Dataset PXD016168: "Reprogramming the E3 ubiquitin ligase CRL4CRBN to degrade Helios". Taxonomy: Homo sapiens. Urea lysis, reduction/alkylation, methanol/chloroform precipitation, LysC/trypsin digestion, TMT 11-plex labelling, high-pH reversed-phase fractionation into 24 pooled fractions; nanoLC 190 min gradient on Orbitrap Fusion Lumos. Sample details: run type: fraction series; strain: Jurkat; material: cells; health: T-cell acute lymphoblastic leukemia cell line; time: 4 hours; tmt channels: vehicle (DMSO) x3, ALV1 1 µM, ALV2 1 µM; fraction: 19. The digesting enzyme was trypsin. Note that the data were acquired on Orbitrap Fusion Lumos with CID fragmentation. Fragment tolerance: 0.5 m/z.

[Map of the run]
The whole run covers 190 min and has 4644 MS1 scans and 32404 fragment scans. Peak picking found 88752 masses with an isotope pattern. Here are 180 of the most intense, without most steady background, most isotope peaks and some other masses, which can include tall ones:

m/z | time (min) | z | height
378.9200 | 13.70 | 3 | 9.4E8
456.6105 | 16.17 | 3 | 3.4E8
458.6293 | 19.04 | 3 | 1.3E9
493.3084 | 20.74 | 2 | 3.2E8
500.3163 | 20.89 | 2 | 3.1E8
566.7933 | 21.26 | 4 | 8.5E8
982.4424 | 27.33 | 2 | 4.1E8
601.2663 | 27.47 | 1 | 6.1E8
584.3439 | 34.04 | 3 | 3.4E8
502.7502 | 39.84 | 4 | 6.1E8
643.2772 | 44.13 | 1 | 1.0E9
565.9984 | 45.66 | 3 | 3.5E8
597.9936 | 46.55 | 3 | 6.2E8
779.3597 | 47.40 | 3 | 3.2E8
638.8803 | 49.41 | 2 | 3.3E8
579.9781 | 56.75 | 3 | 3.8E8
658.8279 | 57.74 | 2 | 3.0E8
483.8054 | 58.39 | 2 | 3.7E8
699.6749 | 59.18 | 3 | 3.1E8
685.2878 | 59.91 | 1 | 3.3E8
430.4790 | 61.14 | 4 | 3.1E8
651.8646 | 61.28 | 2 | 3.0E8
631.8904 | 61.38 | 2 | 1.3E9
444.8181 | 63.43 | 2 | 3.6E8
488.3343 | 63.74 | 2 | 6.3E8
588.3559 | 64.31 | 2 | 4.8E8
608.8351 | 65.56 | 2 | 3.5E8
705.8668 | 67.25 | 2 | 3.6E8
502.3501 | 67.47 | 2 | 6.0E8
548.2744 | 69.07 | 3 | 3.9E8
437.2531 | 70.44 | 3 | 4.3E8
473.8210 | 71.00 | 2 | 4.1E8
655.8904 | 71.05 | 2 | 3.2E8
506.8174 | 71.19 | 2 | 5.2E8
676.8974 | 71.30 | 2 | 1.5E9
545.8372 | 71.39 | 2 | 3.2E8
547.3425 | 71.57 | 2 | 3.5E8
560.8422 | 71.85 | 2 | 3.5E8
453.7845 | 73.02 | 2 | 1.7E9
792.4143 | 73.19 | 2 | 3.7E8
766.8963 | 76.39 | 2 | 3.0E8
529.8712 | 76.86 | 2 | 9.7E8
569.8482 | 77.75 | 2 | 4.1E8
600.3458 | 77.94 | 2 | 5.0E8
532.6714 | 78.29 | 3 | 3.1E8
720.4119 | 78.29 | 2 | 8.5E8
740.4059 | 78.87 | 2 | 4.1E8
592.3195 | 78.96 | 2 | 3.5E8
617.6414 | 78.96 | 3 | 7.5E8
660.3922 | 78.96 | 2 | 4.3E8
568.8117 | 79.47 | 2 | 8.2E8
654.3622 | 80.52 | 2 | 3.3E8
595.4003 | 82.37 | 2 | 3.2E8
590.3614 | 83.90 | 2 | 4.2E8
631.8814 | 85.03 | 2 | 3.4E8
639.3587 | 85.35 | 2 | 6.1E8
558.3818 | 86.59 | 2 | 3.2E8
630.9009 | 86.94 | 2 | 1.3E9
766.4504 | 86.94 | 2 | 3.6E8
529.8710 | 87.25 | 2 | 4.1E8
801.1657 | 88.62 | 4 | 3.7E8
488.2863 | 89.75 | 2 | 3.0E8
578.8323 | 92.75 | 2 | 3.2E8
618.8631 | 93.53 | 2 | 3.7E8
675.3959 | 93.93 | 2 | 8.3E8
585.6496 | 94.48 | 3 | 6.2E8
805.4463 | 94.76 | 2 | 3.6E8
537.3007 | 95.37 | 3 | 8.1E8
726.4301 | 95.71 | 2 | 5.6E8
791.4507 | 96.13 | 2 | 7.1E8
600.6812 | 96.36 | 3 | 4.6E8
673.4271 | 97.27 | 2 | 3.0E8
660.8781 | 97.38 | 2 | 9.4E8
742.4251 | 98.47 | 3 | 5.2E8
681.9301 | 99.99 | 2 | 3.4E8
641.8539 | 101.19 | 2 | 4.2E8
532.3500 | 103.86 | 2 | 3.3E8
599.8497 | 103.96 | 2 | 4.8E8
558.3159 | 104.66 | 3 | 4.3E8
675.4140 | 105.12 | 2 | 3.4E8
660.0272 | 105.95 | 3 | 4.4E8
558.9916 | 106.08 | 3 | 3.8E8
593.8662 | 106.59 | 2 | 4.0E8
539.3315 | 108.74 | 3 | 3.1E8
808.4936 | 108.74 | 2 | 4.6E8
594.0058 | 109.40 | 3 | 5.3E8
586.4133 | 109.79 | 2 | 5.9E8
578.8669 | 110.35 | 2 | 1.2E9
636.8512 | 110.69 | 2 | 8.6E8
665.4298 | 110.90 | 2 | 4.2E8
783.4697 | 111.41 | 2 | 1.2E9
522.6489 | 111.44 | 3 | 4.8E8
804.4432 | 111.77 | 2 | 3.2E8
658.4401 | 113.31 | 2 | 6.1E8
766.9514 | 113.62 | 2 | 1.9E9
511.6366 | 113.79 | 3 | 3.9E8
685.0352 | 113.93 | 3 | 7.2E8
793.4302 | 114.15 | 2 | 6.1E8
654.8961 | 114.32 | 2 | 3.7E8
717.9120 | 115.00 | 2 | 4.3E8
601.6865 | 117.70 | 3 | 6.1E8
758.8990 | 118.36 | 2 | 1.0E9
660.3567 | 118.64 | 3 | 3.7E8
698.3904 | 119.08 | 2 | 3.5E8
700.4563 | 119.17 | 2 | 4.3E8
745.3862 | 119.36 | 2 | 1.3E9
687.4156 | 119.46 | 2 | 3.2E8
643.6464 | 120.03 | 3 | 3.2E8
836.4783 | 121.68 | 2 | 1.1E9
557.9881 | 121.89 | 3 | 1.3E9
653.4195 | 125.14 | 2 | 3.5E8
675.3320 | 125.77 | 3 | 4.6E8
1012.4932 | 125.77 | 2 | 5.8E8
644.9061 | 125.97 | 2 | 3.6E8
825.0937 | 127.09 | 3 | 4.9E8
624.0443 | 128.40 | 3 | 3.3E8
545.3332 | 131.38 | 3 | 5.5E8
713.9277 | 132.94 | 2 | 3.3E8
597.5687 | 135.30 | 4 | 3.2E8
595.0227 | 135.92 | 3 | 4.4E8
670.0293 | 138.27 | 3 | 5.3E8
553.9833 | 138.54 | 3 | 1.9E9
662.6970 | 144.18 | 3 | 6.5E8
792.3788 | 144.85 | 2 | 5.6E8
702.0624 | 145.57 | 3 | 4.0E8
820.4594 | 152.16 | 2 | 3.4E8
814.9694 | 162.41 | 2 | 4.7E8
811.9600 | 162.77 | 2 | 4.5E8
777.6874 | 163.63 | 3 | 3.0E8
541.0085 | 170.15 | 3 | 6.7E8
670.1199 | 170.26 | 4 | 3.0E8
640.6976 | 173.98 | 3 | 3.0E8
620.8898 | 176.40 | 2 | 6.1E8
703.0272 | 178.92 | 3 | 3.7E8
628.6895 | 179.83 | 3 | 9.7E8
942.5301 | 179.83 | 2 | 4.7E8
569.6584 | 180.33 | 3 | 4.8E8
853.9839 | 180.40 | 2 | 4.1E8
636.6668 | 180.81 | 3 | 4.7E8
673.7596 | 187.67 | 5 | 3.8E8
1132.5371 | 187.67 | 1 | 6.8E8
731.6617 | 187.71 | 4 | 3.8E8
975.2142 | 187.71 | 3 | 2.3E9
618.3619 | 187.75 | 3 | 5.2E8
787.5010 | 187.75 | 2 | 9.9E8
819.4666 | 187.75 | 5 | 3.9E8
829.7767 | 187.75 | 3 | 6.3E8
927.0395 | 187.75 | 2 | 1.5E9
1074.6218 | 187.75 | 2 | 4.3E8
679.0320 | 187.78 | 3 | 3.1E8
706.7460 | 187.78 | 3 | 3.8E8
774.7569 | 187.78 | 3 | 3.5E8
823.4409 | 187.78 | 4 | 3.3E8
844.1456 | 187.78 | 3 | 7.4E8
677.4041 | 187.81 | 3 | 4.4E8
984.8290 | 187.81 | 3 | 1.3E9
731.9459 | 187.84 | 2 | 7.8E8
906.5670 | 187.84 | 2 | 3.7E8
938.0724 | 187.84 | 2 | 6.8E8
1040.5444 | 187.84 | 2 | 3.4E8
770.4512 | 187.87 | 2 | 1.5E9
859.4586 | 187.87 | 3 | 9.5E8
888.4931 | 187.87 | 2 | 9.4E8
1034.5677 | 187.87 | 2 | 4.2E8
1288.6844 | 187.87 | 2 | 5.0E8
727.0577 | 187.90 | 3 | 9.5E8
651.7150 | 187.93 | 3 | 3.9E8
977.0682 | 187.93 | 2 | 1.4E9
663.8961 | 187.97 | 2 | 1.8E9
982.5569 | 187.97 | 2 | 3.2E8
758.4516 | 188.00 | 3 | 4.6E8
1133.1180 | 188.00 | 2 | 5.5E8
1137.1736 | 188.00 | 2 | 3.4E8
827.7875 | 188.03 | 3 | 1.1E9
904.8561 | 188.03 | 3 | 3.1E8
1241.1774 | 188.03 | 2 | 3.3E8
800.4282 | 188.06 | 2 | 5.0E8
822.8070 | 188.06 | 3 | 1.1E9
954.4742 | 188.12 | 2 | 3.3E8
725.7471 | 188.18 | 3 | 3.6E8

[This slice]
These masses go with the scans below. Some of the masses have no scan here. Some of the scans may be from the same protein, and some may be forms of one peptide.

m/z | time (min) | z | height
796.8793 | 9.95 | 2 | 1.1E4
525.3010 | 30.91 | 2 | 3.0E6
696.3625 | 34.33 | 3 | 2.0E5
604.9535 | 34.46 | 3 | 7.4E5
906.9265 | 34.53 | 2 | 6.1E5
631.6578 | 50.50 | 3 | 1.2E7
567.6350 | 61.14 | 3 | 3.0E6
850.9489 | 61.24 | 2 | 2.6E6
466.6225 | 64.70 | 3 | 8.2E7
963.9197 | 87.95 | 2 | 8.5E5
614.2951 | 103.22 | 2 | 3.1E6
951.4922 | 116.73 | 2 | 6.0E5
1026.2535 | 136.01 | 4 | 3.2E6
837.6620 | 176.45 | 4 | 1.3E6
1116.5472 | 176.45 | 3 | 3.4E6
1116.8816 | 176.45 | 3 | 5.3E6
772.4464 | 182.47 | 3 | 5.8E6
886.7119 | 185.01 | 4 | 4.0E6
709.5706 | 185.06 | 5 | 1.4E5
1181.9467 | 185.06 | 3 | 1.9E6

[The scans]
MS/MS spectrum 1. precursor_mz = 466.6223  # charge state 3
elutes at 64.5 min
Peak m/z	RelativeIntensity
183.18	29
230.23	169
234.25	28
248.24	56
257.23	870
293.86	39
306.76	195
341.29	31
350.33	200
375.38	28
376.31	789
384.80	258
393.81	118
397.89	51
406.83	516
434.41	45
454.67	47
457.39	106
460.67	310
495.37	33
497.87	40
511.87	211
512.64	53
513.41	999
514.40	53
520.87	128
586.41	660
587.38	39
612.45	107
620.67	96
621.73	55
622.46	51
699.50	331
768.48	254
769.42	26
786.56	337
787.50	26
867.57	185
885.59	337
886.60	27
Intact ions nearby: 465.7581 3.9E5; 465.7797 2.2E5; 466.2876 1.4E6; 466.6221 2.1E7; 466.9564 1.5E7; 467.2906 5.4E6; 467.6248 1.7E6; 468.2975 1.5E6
Top candidate: [TMT6plex]-NIEISVHK[TMT6plex], probability 85% or [TMT6plex]-QVEVTVHK[TMT6plex], probability 15%
From: Retinoblastoma-associated protein (RB1, P06400)
Labelled peaks under the best match: 376.31 (y1) | 513.41 (y2) | 257.23 (y2++) | 612.45 (y3) | 306.76 (y3++) | 406.83 (y5++) | 457.39 (b2) | 586.41 (b3) | 786.56 (b5) | 393.81 (b5++) | 885.59 (b6) | 511.87 (b7++) | 495.37 (y2-H2O) | 397.89 (y5-H2O++) | 768.48 (b5-H2O) | 384.80 (b5-H2O++) | 867.57 (b6-H2O) | 434.41 (b6-H2O++) | 350.33 (y4++ or b4++) | 699.50 (y4 or b4) | 460.67 (precursor-H2O+++) | 514.40 (y2 isotope) | 587.38 (b3 isotope) | 769.42 (b5-H2O isotope) | 787.50 (b5 isotope) | 886.60 (b6 isotope)

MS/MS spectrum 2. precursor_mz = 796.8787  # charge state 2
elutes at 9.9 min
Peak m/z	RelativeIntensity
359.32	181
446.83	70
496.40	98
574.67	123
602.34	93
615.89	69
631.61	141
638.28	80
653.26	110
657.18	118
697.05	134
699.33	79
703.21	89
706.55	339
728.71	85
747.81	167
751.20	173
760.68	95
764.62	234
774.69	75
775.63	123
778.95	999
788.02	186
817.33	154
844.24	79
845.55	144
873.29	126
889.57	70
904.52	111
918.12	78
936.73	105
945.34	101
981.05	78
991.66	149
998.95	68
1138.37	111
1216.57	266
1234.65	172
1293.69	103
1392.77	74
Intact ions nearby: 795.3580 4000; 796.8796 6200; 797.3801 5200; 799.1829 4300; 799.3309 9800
Top candidate: no reliable match

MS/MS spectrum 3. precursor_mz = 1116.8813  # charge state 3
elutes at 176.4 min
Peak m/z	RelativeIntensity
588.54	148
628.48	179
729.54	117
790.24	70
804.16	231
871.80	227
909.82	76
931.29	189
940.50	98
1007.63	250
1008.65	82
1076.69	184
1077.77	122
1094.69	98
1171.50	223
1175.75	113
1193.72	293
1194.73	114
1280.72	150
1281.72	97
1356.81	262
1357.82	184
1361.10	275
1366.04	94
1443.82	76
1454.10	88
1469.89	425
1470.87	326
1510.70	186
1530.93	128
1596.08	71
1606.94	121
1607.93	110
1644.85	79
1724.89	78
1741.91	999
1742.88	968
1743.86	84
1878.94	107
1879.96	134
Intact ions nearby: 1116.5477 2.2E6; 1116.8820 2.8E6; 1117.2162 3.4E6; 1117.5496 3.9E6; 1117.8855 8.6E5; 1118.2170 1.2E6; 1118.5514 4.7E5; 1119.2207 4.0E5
Top candidate: [TMT6plex]-VLADTYDSVYLHPN[Deamidated]SYSC[Carbamidomethyl]AC[Carbamidomethyl]LASGSVLR, probability 60% or [TMT6plex]-VLADTYDSVYLHPNSYSC[Carbamidomethyl]AC[Carbamidomethyl]LASGSVLR at M+1, probability 30%
From: Protein deacetylase HDAC6 (HDAC6, Q9UBN7)
Labelled peaks under the best match: 1280.72 (y12) | 1443.82 (y13) | 1530.93 (y14) | 871.80 (y16++) | 940.50 (y17++) | 1171.50 (y21++) | 1361.10 (y24++) | 1454.10 (y26++) | 1510.70 (y27++) | 628.48 (b4) | 729.54 (b5) | 1007.63 (b7) | 1094.69 (b8) | 1356.81 (b10) | 1469.89 (b11) | 1606.94 (b12) | 804.16 (b12++) | 909.82 (b14++) | 1366.04 (b22++) | 1724.89 (y16-H2O) | 1076.69 (b8-H2O) | 1175.75 (b9-H2O or y11-H2O) | 1193.72 (y11 or b9) | 1008.65 (b7 isotope) | 1077.77 (b8-H2O isotope) | 1281.72 (y12 isotope) | 1357.82 (b10 isotope) | 1470.87 (b11 isotope) | 1607.93 (b12 isotope)

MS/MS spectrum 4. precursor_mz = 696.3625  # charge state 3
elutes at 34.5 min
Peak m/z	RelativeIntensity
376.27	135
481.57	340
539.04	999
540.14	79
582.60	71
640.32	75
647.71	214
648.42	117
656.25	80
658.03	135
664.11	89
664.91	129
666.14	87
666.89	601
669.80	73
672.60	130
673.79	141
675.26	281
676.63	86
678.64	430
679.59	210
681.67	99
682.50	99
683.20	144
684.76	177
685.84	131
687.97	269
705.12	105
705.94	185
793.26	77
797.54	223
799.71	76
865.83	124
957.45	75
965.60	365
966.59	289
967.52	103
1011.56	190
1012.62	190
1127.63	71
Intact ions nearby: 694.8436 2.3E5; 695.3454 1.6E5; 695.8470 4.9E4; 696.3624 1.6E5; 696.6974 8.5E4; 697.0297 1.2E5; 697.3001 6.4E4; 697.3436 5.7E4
Top candidate: [TMT6plex]-QK[TMT6plex]MN[Deamidated]DSMDTSNK[TMT6plex], probability 65% or [TMT6plex]-Q[Deamidated]K[TMT6plex]MNDSMDTSNK[TMT6plex], probability 30%
From: Retinoblastoma-associated protein (RB1, P06400)
Labelled peaks under the best match: 376.27 (y1) | 678.64 (y4) | 793.26 (y5) | 1011.56 (y7) | 865.83 (y11++) | 481.57 (b4++) | 539.04 (b5++) | 582.60 (b6++) | 647.71 (b7++) | 799.71 (b10++) | 679.59 (y4 isotope)

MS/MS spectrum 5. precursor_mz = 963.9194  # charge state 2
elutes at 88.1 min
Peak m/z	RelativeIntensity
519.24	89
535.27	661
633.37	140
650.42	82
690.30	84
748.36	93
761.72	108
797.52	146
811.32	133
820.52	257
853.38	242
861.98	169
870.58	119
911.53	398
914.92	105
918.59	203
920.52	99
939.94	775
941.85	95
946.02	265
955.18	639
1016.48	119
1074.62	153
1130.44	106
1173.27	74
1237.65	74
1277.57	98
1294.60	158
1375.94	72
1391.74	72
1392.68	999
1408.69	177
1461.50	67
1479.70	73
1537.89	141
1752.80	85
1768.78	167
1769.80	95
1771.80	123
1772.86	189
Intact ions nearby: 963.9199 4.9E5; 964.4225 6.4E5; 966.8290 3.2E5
Top candidate: [TMT6plex]-C[Carbamidomethyl]ENGYYNFDSIC[Carbamidomethyl]R, probability 99%
From: Multiple epidermal growth factor-like domains protein 9 (MEGF9, Q9H1U4)
Labelled peaks: 535.27 (y4) | 650.42 (y5) | 797.52 (y6) | 911.53 (y7) | 1074.62 (y8) | 1237.65 (y9) | 1294.60 (y10) | 1408.69 (y11) | 1537.89 (y12) | 519.24 (b2) | 633.37 (b3) | 690.30 (b4) | 853.38 (b5) | 1016.48 (b6) | 1130.44 (b7) | 1277.57 (b8) | 1392.68 (b9) | 1479.70 (b10) | 1752.80 (b12) | 1391.74 (y11-NH3) | 1461.50 (b10-H2O) | 955.18 (precursor-H2O++)

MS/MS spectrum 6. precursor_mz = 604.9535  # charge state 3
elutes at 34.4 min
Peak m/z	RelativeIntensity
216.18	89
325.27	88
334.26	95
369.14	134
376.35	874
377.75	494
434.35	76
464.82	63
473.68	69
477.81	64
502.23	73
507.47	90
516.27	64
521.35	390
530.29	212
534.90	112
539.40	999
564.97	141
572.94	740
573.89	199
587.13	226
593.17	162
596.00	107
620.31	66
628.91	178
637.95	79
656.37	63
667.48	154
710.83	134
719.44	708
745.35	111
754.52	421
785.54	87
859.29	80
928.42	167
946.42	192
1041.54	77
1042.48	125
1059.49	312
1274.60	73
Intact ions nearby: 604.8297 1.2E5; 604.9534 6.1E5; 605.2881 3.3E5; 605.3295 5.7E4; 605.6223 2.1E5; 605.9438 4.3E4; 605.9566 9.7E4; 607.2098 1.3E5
Top candidate: NEEENENSISQYK[TMT6plex], probability 99%
From: Small ribosomal subunit protein mS35 (MRPS35, P82673)
Labelled peaks: 376.35 (y1) | 539.40 (y2) | 667.48 (y3) | 334.26 (y3++) | 754.52 (y4) | 377.75 (y4++) | 434.35 (y5++) | 477.81 (y6++) | 534.90 (y7++) | 656.37 (y9++) | 785.54 (y11++) | 502.23 (b4) | 745.35 (b6) | 859.29 (b7) | 946.42 (b8) | 473.68 (b8++) | 1059.49 (b9) | 530.29 (b9++) | 1274.60 (b11) | 637.95 (b11++) | 719.44 (b12++) | 928.42 (b8-H2O) | 464.82 (b8-H2O++) | 1041.54 (b9-H2O) | 1042.48 (b9-NH3) | 564.97 (b10-H2O++) | 628.91 (b11-H2O++) | 216.18 (a2) | 521.35 (b9-H2O++ or y2-H2O)

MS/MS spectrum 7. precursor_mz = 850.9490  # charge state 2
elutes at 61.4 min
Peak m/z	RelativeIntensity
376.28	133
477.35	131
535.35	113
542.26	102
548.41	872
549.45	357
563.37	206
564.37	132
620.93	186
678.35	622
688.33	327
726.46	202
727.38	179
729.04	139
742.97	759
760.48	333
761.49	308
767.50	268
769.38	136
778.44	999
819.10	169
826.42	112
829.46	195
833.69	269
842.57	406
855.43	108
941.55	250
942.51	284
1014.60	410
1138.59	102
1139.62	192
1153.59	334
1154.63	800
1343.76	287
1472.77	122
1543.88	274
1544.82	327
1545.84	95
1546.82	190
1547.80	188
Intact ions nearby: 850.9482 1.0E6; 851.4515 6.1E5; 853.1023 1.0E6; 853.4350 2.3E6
Top candidate: [TMT6plex]-EGFYQSPDATK[TMT6plex], probability 99%
From: Multiple epidermal growth factor-like domains protein 9 (MEGF9, Q9H1U4)
Labelled peaks: 376.28 (y1) | 477.35 (y2) | 548.41 (y3) | 760.48 (y5) | 1138.59 (y8) | 563.37 (b3) | 726.46 (b4) | 941.55 (b6) | 1153.59 (b8) | 829.46 (y6-H2O) | 535.35 (a3) | 549.45 (y3 isotope)

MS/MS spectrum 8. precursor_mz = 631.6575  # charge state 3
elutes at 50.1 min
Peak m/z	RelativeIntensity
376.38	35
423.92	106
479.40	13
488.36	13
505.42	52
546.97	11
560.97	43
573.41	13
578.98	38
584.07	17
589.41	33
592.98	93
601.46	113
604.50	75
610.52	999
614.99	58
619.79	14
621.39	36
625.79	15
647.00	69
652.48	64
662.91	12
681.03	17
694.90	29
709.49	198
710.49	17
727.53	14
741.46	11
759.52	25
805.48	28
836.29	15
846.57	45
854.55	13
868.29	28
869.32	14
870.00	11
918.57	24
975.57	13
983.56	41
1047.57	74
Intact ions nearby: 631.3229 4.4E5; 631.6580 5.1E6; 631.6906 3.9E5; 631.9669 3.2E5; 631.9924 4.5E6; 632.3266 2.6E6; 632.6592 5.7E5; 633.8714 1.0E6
Top candidate: [TMT6plex]-AGQDM[Oxidation]GLEHGFEK[TMT6plex], probability 99%
From: M-phase phosphoprotein 8 (MPHOSPH8, Q99549)
Labelled peaks: 376.38 (y1) | 505.42 (y2) | 652.48 (y3) | 709.49 (y4) | 846.57 (y5) | 423.92 (y5++) | 975.57 (y6) | 647.00 (y9++) | 601.46 (b4) | 805.48 (b6) | 918.57 (b7) | 1047.57 (b8) | 592.98 (b9++) | 621.39 (b10++) | 694.90 (b11++) | 710.49 (y4 isotope)

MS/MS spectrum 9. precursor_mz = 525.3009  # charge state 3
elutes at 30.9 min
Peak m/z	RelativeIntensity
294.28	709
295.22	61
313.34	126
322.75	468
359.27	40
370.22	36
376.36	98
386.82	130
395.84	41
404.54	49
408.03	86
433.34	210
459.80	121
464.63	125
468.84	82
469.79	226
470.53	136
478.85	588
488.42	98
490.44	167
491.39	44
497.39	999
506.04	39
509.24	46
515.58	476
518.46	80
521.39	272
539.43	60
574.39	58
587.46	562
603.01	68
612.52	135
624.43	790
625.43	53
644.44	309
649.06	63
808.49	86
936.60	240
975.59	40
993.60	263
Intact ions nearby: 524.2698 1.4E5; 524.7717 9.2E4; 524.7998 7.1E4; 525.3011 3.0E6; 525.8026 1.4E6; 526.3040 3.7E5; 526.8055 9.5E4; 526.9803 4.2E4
Top candidate: unassigned

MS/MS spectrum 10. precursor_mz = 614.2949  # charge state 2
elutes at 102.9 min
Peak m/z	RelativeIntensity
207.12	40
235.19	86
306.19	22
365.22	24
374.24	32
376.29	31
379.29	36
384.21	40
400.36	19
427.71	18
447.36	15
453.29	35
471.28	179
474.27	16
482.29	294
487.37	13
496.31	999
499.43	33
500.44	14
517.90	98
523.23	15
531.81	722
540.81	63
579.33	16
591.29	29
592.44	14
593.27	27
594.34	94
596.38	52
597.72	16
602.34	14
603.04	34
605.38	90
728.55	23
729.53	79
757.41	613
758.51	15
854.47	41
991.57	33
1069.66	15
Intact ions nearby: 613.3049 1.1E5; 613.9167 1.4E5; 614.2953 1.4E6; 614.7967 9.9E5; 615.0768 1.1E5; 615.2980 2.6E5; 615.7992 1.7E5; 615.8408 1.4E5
Top candidate: [TMT6plex]-GC[Carbamidomethyl]FYPHAF, probability 99%
From: Polyribonucleotide 5'-hydroxyl-kinase Clp1 (CLP1, Q92989)
Labelled peaks: 374.24 (y3) | 471.28 (y4) | 594.34 (b3) | 757.41 (b4) | 854.47 (b5) | 991.57 (b6) | 496.31 (b6++) | 531.81 (b7++) | 453.29 (y4-H2O) | 605.38 (precursor-H2O++) | 758.51 (b4 isotope)

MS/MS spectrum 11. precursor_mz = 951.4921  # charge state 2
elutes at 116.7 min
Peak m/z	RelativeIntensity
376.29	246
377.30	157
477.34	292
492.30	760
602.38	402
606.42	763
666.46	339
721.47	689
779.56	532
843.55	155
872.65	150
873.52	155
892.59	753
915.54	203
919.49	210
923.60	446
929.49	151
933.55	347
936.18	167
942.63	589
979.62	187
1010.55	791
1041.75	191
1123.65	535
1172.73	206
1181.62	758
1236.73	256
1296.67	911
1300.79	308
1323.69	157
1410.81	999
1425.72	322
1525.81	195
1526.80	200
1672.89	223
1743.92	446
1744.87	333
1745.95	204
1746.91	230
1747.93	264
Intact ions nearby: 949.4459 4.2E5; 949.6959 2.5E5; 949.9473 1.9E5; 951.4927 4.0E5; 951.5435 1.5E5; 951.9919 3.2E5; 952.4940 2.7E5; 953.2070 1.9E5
Top candidate: [TMT6plex]-FDSSLLSSDDETK[TMT6plex], probability 99%
From: DNA excision repair protein ERCC-5 (ERCC5, P28715)
Labelled peaks: 376.29 (y1) | 477.34 (y2) | 606.42 (y3) | 721.47 (y4) | 923.60 (y6) | 1010.55 (y7) | 1123.65 (y8) | 1236.73 (y9) | 1323.69 (y10) | 1410.81 (y11) | 1525.81 (y12) | 377.30 (b1) | 492.30 (b2) | 666.46 (b4) | 779.56 (b5) | 892.59 (b6) | 979.62 (b7) | 1181.62 (b9) | 1296.67 (b10) | 1425.72 (b11) | 1526.80 (b12) | 942.63 (precursor-H2O++)

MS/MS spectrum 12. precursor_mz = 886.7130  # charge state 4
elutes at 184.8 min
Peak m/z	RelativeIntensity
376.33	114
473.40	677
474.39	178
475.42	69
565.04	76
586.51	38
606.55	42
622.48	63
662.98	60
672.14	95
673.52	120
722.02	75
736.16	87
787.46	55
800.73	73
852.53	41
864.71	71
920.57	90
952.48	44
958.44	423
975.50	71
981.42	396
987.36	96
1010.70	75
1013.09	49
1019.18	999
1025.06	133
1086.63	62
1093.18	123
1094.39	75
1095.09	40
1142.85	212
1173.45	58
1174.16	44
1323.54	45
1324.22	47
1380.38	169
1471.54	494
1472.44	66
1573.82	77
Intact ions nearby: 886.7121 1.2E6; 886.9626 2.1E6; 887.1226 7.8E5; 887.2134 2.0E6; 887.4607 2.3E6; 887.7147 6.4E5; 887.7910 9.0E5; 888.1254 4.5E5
Top candidate: [TMT6plex]-EHENFLETIQEQQTTESAGQDLISIPK[TMT6plex], probability 99%
From: DNA excision repair protein ERCC-5 (ERCC5, P28715)
Labelled peaks: 376.33 (y1) | 473.40 (y2) | 586.51 (y3) | 673.52 (y4) | 1142.85 (y8) | 565.04 (b7++) | 672.14 (b9++) | 736.16 (b10++) | 800.73 (b11++) | 864.71 (b12++) | 1173.45 (b18++) | 1323.54 (b21++) | 981.42 (b6-H2O) | 474.39 (y2 isotope)

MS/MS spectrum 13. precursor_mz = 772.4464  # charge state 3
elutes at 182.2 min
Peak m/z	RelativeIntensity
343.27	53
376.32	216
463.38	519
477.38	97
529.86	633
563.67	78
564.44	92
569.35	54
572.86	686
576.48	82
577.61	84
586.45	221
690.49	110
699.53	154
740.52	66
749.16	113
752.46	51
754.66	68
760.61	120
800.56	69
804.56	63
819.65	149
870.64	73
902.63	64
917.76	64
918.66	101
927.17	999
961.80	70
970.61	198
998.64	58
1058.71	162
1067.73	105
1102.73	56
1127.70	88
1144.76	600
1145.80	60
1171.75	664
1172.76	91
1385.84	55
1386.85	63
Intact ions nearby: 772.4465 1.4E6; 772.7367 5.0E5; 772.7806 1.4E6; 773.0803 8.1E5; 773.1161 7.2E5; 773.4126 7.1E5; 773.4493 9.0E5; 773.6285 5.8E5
Top candidate: [TMT6plex]-SLGLVTSNGLPEVENLSK[TMT6plex], probability 99%
From: Retinoblastoma-associated protein (RB1, P06400)
Labelled peaks: 376.32 (y1) | 463.38 (y2) | 576.48 (y3) | 690.49 (y4) | 819.65 (y5) | 918.66 (y6) | 1144.76 (y8) | 572.86 (y8++) | 699.53 (b5) | 800.56 (b6) | 1058.71 (b9) | 529.86 (b9++) | 1171.75 (b10) | 586.45 (b10++) | 749.16 (b13++) | 927.17 (b16++) | 970.61 (b17++) | 1127.70 (y8-NH3) | 577.61 (b10-H2O++) | 804.56 (b14-H2O++) | 961.80 (b17-H2O++) | 1145.80 (y8 isotope) | 1172.76 (b10 isotope)

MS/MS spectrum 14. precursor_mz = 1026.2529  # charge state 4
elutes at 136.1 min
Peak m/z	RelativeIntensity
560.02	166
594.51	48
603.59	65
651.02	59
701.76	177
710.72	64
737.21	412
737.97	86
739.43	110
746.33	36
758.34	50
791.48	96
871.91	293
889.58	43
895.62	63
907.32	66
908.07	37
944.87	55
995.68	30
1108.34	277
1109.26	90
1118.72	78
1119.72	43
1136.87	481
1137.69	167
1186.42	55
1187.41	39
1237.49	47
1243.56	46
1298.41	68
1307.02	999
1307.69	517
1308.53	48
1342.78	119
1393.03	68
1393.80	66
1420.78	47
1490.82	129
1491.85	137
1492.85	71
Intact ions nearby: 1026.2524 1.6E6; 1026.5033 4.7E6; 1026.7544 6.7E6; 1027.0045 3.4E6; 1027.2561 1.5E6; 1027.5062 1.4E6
Top candidate: [TMT6plex]-GDEFLGGNVSLTAPGSVGPPDESHPGSSDSSASQSSVK[TMT6plex], probability 60%
From: A-kinase anchor protein 10, mitochondrial (AKAP10, O43572), if the peptide is right
Labelled peaks: 1108.34 (y20++) | 739.43 (y20+++) | 1136.87 (y21++) | 758.34 (y21+++) | 1186.42 (y22++) | 1307.02 (y25++) | 871.91 (y25+++) | 1393.03 (y27++) | 995.68 (y29+++) | 791.48 (b5) | 1118.72 (b9) | 560.02 (b9++) | 1490.82 (b13) | 1119.72 (b9 isotope) | 1491.85 (b13 isotope)

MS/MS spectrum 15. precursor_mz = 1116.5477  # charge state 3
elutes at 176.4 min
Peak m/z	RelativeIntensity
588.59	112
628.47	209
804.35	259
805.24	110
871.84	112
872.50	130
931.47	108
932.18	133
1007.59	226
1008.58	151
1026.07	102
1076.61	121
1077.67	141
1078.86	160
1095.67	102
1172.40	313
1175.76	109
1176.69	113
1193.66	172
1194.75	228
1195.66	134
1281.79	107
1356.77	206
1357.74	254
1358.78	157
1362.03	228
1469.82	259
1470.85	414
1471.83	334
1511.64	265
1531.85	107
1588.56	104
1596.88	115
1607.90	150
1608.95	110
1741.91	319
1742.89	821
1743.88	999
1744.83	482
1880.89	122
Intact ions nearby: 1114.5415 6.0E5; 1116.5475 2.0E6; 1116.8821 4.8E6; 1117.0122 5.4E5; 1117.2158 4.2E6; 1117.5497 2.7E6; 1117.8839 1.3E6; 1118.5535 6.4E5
Top candidate: [TMT6plex]-VLADTYDSVYLHPNSYSC[Carbamidomethyl]AC[Carbamidomethyl]LASGSVLR, probability 90%
From: Protein deacetylase HDAC6 (HDAC6, Q9UBN7)
Labelled peaks: 1741.91 (y16) | 871.84 (y16++) | 628.47 (b4) | 1007.59 (b7) | 1356.77 (b10) | 1469.82 (b11) | 1076.61 (b8-H2O) | 1175.76 (b9-H2O or y11-H2O) | 1176.69 (y11-NH3 or b9-NH3) | 1193.66 (y11 or b9) | 1008.58 (b7 isotope)

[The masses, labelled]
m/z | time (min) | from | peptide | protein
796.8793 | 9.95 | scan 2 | unknown | -
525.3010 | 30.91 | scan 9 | unknown | -
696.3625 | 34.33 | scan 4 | [TMT6plex]-QK[TMT6plex]MN[Deamidated]DSMDTSNK[TMT6plex] (site uncertain) | RB1
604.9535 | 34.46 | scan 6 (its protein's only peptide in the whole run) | NEEENENSISQYK[TMT6plex] | MRPS35 (rests on one peptide)
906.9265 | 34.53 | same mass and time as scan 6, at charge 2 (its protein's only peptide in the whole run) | NEEENENSISQYK[TMT6plex] | MRPS35 (rests on one peptide)
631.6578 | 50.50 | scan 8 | [TMT6plex]-AGQDM[Oxidation]GLEHGFEK[TMT6plex] | MPHOSPH8
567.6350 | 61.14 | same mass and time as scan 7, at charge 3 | [TMT6plex]-EGFYQSPDATK[TMT6plex] | MEGF9
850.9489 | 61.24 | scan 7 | [TMT6plex]-EGFYQSPDATK[TMT6plex] | MEGF9
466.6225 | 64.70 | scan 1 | [TMT6plex]-NIEISVHK[TMT6plex] | RB1
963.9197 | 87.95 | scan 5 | [TMT6plex]-C[Carbamidomethyl]ENGYYNFDSIC[Carbamidomethyl]R | MEGF9
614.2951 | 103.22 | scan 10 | [TMT6plex]-GC[Carbamidomethyl]FYPHAF | CLP1
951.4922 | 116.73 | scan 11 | [TMT6plex]-FDSSLLSSDDETK[TMT6plex] | ERCC5
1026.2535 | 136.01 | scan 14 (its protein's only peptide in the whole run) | [TMT6plex]-GDEFLGGNVSLTAPGSVGPPDESHPGSSDSSASQSSVK[TMT6plex] (uncertain) | AKAP10, if the peptide is right (rests on one peptide)
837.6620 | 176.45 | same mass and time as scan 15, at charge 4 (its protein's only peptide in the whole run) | [TMT6plex]-VLADTYDSVYLHPNSYSC[Carbamidomethyl]AC[Carbamidomethyl]LASGSVLR | HDAC6 (rests on one peptide)
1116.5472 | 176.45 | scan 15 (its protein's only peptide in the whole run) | [TMT6plex]-VLADTYDSVYLHPNSYSC[Carbamidomethyl]AC[Carbamidomethyl]LASGSVLR | HDAC6 (rests on one peptide)
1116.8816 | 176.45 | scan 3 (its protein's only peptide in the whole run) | [TMT6plex]-VLADTYDSVYLHPN[Deamidated]SYSC[Carbamidomethyl]AC[Carbamidomethyl]LASGSVLR (uncertain) | HDAC6 (rests on one peptide)
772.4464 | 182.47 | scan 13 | [TMT6plex]-SLGLVTSNGLPEVENLSK[TMT6plex] | RB1
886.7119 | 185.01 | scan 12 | [TMT6plex]-EHENFLETIQEQQTTESAGQDLISIPK[TMT6plex] | ERCC5
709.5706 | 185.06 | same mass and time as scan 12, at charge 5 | [TMT6plex]-EHENFLETIQEQQTTESAGQDLISIPK[TMT6plex] | ERCC5
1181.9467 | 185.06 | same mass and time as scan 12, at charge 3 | [TMT6plex]-EHENFLETIQEQQTTESAGQDLISIPK[TMT6plex] | ERCC5

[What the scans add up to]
- Scans 1, 4 and 13: 3 peptides of Retinoblastoma-associated protein (RB1, P06400). These scans cover residues 123-130, 302-319 and 914-925 of its 928 residues.
- Scans 5 and 7: 2 peptides of Multiple epidermal growth factor-like domains protein 9 (MEGF9, Q9H1U4). These scans cover residues 334-344 and 386-398 of its 602 residues.
- Scans 11 and 12: 2 peptides of DNA excision repair protein ERCC-5 (ERCC5, P28715). These scans cover residues 556-568 and 610-636 of its 1186 residues.